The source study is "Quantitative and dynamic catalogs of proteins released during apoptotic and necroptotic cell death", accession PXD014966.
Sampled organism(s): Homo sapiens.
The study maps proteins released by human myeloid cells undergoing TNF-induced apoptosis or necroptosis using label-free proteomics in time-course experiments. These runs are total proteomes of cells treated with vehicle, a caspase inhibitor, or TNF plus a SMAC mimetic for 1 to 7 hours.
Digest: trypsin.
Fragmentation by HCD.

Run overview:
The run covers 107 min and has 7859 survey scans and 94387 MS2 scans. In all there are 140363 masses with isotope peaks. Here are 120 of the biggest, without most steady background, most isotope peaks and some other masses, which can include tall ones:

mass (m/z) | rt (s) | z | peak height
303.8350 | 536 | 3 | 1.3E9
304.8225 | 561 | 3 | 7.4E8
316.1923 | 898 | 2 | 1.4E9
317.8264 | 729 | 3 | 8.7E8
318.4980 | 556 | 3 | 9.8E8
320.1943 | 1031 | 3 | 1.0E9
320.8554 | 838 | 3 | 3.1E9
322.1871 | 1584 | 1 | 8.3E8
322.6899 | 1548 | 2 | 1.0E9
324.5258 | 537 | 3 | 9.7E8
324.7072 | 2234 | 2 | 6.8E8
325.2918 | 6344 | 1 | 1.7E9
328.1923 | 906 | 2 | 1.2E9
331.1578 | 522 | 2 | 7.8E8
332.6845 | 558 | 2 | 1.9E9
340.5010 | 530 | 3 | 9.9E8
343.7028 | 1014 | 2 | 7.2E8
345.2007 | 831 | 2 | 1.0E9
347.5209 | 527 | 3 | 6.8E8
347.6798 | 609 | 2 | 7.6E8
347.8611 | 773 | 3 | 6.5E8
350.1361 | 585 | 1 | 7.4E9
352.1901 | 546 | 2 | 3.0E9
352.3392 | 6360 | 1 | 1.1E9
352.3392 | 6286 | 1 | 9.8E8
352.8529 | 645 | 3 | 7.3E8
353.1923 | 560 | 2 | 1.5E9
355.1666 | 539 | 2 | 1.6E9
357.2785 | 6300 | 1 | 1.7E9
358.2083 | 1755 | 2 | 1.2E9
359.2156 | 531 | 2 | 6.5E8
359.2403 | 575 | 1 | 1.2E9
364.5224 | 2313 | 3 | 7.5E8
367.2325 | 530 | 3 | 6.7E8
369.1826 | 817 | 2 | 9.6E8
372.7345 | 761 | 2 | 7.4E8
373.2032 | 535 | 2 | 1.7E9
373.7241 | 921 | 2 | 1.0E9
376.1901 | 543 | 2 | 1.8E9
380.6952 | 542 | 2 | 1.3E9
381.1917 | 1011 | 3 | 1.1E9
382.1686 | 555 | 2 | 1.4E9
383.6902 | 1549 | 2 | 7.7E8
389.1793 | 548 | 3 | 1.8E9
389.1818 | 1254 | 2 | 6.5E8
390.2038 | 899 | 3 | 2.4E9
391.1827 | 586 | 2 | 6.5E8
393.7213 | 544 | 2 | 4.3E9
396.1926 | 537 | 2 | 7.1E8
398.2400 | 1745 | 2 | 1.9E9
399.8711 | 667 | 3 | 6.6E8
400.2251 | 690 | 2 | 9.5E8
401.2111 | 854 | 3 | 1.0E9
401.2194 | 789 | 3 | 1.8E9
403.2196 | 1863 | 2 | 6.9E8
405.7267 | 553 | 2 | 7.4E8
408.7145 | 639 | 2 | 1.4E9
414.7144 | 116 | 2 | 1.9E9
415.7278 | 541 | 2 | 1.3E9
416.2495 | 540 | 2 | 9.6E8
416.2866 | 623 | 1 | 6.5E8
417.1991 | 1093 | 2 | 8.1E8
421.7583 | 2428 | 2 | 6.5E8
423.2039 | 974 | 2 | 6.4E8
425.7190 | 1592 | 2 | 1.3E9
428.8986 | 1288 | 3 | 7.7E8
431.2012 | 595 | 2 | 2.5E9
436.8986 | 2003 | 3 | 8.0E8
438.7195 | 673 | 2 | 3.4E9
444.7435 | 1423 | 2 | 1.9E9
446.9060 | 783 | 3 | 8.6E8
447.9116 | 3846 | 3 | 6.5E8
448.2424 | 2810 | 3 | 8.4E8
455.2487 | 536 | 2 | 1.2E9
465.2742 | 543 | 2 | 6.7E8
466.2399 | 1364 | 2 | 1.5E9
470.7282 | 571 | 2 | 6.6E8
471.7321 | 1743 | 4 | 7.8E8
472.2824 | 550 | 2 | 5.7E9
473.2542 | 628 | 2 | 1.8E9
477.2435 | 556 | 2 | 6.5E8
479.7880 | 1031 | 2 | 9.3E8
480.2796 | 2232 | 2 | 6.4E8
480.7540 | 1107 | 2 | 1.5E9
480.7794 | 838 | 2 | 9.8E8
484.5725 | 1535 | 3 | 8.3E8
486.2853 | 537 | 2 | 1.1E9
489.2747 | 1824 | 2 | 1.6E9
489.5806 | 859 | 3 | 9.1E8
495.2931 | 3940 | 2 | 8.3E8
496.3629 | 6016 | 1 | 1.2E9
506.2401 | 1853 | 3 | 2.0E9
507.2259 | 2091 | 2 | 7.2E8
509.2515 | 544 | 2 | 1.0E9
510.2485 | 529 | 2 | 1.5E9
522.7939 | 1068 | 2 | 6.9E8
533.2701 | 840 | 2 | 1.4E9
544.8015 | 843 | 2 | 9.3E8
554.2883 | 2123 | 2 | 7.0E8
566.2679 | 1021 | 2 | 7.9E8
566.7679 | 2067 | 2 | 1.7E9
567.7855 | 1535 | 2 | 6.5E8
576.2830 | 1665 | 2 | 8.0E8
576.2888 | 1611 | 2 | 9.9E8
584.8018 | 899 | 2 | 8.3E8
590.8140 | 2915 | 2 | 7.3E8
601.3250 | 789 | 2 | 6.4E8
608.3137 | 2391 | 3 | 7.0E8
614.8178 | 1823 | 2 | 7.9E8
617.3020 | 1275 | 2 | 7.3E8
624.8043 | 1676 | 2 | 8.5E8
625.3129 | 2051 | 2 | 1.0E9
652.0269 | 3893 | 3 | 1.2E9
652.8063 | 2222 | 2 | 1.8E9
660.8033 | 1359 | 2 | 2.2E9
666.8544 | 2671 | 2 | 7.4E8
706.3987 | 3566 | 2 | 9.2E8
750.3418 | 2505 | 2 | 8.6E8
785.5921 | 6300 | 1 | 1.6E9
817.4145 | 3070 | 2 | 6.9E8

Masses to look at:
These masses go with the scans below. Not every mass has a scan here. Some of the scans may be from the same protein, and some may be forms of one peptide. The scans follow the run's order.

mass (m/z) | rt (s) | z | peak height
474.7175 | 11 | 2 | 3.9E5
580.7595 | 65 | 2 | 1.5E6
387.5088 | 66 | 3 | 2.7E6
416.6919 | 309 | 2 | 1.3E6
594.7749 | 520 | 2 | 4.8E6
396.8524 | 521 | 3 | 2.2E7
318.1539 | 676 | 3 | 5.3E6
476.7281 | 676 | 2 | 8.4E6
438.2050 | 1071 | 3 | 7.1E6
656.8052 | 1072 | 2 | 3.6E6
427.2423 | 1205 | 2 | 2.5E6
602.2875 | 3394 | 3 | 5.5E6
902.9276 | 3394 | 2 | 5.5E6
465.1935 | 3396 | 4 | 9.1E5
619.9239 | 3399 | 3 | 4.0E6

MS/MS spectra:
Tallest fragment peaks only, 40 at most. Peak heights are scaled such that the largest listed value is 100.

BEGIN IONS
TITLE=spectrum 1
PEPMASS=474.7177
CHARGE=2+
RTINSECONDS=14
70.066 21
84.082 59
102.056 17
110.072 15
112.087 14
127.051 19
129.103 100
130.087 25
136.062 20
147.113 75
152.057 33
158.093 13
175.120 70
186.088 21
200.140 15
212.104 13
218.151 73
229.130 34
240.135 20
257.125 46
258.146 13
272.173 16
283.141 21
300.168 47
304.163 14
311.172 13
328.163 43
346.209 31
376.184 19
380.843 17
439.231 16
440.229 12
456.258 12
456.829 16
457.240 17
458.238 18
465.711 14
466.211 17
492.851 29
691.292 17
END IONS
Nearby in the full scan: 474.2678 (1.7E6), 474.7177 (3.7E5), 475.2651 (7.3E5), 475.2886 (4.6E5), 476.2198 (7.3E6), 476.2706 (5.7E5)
Rank 1: EKEEEER (55%) or KEEEEER (5%)
Annotation for the leading candidate:
* 84.082 = imm. K-NH3
* 102.056 = a1+
* 112.087 = imm. R-NH3
* 158.093 = y1-NH3+
* 175.120 = y1+
* 240.135 = b2-H2O+
* 258.146 = b2+
* 304.163 = y2+
* 465.711 = precursor-H2O++
* 466.211 = precursor-NH3++
* 691.292 = y5+

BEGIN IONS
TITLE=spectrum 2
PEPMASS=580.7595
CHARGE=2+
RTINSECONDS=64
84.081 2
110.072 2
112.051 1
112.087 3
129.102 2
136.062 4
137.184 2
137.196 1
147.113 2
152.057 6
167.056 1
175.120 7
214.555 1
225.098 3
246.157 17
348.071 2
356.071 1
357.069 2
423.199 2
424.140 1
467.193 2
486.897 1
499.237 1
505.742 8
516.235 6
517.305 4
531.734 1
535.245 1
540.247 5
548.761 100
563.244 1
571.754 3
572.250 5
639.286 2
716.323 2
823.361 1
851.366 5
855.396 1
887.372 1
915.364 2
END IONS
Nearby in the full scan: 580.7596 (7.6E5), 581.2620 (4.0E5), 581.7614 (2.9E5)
Rank 1: SHREEM[+15.9949]EAR (99%)
Annotation:
* 110.072 = imm. H
* 112.087 = imm. R-NH3
* 175.120 = y1+
* 225.098 = b2+
* 246.157 = y2+
* 548.761 = precursor-CH4SO++
* 571.754 = precursor-H2O++
* 572.250 = precursor-NH3++
* 639.286 = b5+
* 716.323 = y6-CH4SO+
* 851.366 = b7-CH4SO+
* 887.372 = a7+
* 915.364 = b7+

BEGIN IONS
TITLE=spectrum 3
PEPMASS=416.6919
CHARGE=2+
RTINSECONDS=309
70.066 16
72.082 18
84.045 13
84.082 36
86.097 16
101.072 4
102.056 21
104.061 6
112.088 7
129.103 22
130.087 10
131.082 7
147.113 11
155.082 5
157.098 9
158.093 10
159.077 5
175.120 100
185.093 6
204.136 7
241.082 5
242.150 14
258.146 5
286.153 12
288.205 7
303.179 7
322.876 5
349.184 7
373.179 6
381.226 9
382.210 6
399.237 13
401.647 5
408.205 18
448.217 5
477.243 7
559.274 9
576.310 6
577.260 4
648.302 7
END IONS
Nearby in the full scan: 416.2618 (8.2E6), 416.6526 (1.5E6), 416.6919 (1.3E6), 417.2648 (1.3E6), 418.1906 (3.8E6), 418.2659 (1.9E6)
Rank 1: SPAEGSER (99%)
Annotation:
* 70.066 = imm. P
* 84.045 = imm. E-H2O
* 102.056 = imm. E
* 112.088 = imm. R-NH3
* 157.098 = a2+
* 158.093 = y1-NH3+
* 175.120 = y1+
* 185.093 = b2+
* 286.153 = y2-H2O+
* 373.179 = y7++
* 448.217 = y4+
* 577.260 = y5+
* 648.302 = y6+

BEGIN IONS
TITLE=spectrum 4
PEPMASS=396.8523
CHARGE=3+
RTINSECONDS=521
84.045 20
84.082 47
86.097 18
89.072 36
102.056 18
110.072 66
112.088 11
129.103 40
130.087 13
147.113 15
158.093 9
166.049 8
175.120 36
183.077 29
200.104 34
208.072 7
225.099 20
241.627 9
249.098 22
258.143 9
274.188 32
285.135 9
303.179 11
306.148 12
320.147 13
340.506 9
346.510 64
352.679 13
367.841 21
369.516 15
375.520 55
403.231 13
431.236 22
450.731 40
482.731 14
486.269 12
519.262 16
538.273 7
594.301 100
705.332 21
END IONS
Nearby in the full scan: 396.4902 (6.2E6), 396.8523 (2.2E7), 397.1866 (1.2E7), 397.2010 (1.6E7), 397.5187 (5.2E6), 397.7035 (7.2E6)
Rank 1: SHREEM[+15.9949]EVR (99%)
Annotation:
* 84.045 = imm. E-H2O
* 102.056 = imm. E
* 110.072 = imm. H
* 112.088 = imm. R-NH3
* 158.093 = y1-NH3+
* 175.120 = y1+
* 225.099 = b2+
* 274.188 = y2+
* 320.147 = b5++
* 367.841 = y8+++
* 375.520 = precursor-CH4SO+++
* 403.231 = y3+
* 450.731 = y7-CH4SO++
* 482.731 = y7++
* 486.269 = y4-CH4SO+

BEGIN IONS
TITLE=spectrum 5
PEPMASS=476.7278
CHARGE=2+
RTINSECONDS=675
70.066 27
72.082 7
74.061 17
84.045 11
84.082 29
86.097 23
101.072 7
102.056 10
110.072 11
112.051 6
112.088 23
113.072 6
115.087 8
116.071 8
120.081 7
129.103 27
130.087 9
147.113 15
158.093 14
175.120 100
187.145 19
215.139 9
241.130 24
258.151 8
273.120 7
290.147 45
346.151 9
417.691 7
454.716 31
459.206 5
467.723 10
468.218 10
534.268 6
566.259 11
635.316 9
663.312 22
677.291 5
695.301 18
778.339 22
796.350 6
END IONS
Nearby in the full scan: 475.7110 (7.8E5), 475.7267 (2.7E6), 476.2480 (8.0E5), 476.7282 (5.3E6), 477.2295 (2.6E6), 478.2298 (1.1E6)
Rank 1: TREFEDR (99%)
Annotation:
* 74.061 = a1+
* 84.045 = imm. E-H2O
* 102.056 = imm. E
* 112.088 = imm. R-NH3
* 120.081 = imm. F
* 158.093 = y1-NH3+
* 175.120 = y1+
* 241.130 = b2-NH3+
* 273.120 = y2-NH3+
* 290.147 = y2+
* 417.691 = y6-NH3++
* 467.723 = precursor-H2O++
* 468.218 = precursor-NH3++
* 534.268 = b4+
* 566.259 = y4+
* 635.316 = a5+
* 663.312 = b5+
* 677.291 = y5-H2O+
* 695.301 = y5+
* 778.339 = b6+

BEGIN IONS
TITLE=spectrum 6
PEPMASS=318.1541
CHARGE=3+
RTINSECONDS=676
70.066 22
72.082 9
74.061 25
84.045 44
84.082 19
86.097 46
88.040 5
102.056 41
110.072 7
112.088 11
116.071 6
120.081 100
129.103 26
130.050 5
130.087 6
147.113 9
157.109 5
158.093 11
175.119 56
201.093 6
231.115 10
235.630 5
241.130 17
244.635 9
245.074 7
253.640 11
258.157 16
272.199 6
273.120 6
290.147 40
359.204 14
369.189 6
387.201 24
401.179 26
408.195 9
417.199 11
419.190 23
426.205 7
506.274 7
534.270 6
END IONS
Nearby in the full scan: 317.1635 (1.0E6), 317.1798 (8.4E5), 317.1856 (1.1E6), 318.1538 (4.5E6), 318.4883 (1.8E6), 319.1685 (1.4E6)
Same neutral mass as scan 5, in a different charge state and at about the same time. Recurring here: that scan's b4+, y1+ and y2+.
Rank 1: TREFEDR (99%)
Annotation:
* 74.061 = a1+
* 84.045 = imm. E-H2O
* 88.040 = imm. D
* 102.056 = imm. E
* 112.088 = imm. R-NH3
* 120.081 = imm. F
* 157.109 = y1-H2O+
* 158.093 = y1-NH3+
* 175.119 = y1+
* 201.093 = y3-H2O++
* 241.130 = b2-NH3+
* 258.157 = b2+
* 273.120 = y2-NH3+
* 290.147 = y2+
* 359.204 = a3+
* 369.189 = b3-H2O+
* 387.201 = b3+
* 401.179 = y3-H2O+
* 417.199 = y6-H2O++
* 419.190 = y3+
* 426.205 = y6++
* 506.274 = a4+
* 534.270 = b4+

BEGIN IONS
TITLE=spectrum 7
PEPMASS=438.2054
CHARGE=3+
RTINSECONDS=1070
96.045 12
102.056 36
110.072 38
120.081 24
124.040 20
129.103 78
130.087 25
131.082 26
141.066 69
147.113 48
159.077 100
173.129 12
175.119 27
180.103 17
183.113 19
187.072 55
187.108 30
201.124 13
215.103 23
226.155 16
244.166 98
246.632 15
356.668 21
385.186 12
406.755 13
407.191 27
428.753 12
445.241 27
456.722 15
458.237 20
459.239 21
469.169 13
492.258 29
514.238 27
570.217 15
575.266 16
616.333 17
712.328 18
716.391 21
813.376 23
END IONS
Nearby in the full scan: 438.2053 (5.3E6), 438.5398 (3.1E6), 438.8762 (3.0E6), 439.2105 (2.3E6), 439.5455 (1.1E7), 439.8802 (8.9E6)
Rank 1: GEVDVTHDSEPK (99%)
Annotation:
* 102.056 = imm. E
* 110.072 = imm. H
* 129.103 = y1-H2O+
* 130.087 = y1-NH3+
* 147.113 = y1+
* 159.077 = a2+
* 173.129 = int VT-CO
* 183.113 = int VT-H2O
* 187.072 = b2+
* 187.108 = y3++
* 201.124 = int VT
* 215.103 = int VD
* 226.155 = y2-H2O+
* 244.166 = y2+
* 356.668 = y6++
* 407.191 = y7++
* 456.722 = y8++
* 469.169 = int HDSE
* 514.238 = y9++
* 575.266 = y5+
* 712.328 = y6+
* 813.376 = y7+

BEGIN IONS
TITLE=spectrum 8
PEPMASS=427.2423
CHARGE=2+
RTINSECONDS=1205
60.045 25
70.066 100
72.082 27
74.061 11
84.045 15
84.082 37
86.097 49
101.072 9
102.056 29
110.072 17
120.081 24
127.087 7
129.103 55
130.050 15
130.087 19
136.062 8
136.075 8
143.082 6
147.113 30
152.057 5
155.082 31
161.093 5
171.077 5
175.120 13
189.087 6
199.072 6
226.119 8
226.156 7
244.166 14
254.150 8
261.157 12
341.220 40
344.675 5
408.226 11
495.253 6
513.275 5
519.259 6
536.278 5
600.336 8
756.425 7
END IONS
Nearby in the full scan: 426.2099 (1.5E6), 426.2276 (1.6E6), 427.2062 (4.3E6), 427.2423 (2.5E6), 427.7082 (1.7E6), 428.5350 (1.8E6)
Rank 1: PGVSATPPK (99%)
Annotation:
* 60.045 = imm. S
* 70.066 = imm. P
* 72.082 = imm. V
* 74.061 = imm. T
* 84.082 = imm. K-NH3
* 127.087 = a2+
* 129.103 = y1-H2O+
* 130.087 = y1-NH3+
* 147.113 = y1+
* 155.082 = b2+
* 226.156 = a3+
* 244.166 = y2+
* 254.150 = b3+
* 341.220 = y3+
* 495.253 = b6-H2O+
* 600.336 = y6+
* 756.425 = y8+

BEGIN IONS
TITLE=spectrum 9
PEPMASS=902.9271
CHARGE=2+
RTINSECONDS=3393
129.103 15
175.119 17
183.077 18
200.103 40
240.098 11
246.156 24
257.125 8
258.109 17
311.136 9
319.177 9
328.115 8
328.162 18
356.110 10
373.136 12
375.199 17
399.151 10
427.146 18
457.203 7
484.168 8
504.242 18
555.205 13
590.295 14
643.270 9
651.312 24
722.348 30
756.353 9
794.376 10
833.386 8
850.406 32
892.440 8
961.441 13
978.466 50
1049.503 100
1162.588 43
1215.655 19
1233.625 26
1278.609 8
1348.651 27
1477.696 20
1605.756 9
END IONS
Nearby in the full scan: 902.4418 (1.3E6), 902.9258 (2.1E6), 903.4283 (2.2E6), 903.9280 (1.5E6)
Rank 1: AQQEDALAQQAFEEAR (99%)
Annotation:
* 175.119 = y1+
* 183.077 = b2-NH3+
* 200.103 = b2+
* 240.098 = int QE-H2O
* 246.156 = y2+
* 257.125 = int QQ
* 258.109 = int QE
* 311.136 = b3-NH3+
* 328.162 = b3+
* 373.136 = int QED
* 375.199 = y3+
* 457.203 = b4+
* 504.242 = y4+
* 555.205 = b5-NH3+
* 643.270 = b6+
* 651.312 = y5+
* 722.348 = y6+
* 756.353 = b7+
* 794.376 = y14-H2O++
* 833.386 = y7-NH3+
* 850.406 = y7+
* 961.441 = y8-NH3+
* 978.466 = y8+
* 1049.503 = y9+
* 1162.588 = y10+
* 1233.625 = y11+
* 1348.651 = y12+
* 1477.696 = y13+
* 1605.756 = y14+

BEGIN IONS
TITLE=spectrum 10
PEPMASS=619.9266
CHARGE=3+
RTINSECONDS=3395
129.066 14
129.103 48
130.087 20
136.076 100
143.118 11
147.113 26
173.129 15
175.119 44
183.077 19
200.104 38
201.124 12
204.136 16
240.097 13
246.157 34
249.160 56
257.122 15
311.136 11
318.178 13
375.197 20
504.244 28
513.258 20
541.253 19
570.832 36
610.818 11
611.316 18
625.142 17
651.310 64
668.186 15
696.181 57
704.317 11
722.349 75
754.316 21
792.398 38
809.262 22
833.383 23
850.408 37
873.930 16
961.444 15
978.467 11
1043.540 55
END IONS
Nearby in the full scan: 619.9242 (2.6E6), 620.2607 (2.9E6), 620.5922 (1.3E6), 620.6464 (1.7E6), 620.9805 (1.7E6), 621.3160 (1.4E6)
Compared with scan 9, this peptide measures about 52.92 Da heavier. The peaks in common include that scan's y1+, y2+, y3+, y4+, y5+, y6+, y7+ and y8+. Moved by the same mass: scan 9's b6+ to 696.181, b7+ to 809.262.
Rank 1: AQQEDALAQQAFEEAR and an iron(III) ion in place of three protons (+52.911 Da), position not fixed by the fragments (90%)
Annotation:
* 175.119 = y1+
* 183.077 = b2-NH3+
* 200.104 = b2+
* 246.157 = y2+
* 311.136 = b3-NH3+
* 375.197 = y3+
* 504.244 = y4+
* 625.142 = b5+
* 651.310 = y5+
* 668.186 = a6+
* 696.181 = b6+
* 722.349 = y6+
* 809.262 = b7+
* 833.383 = y7-NH3+
* 850.408 = y7+
* 961.444 = y8-NH3+
* 978.467 = y8+

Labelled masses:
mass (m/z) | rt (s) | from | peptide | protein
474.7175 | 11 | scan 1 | EKEEEER (uncertain) | -
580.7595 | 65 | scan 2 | SHREEM[+15.9949]EAR | a variant or close relative of CBFB
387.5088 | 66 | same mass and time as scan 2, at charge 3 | SHREEM[+15.9949]EAR | a variant or close relative of CBFB
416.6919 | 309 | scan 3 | SPAEGSER | MAP1S
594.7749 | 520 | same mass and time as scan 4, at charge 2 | SHREEM[+15.9949]EVR | CBFB
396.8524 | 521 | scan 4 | SHREEM[+15.9949]EVR | CBFB
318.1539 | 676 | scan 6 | TREFEDR | CBFB
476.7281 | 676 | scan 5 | TREFEDR | CBFB
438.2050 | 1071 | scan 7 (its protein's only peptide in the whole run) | GEVDVTHDSEPK | NUDT15 (rests on one peptide)
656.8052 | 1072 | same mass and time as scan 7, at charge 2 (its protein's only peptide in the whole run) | GEVDVTHDSEPK | NUDT15 (rests on one peptide)
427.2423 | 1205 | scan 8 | PGVSATPPK | MAP1S
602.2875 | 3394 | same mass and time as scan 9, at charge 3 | AQQEDALAQQAFEEAR | CBFB
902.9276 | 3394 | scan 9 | AQQEDALAQQAFEEAR | CBFB
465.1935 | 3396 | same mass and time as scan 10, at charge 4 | AQQEDALAQQAFEEAR with an iron(III) ion in place of three protons (+52.911 Da) (unlocalised) | CBFB
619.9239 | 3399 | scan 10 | AQQEDALAQQAFEEAR, carrying an iron(III) ion in place of three protons (+52.911 Da) at an undetermined site | CBFB

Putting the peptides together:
- Scans 2, 4, 5, 6, 9 and 10: 4 peptides of Core-binding factor subunit beta (CBFB, Q13951) or of its close relatives.
- Scans 3 and 8: 2 peptides of Microtubule-associated protein 1S (MAP1S, Q66K74). These scans cover residues 646-653 and 936-944 of its 1059 residues.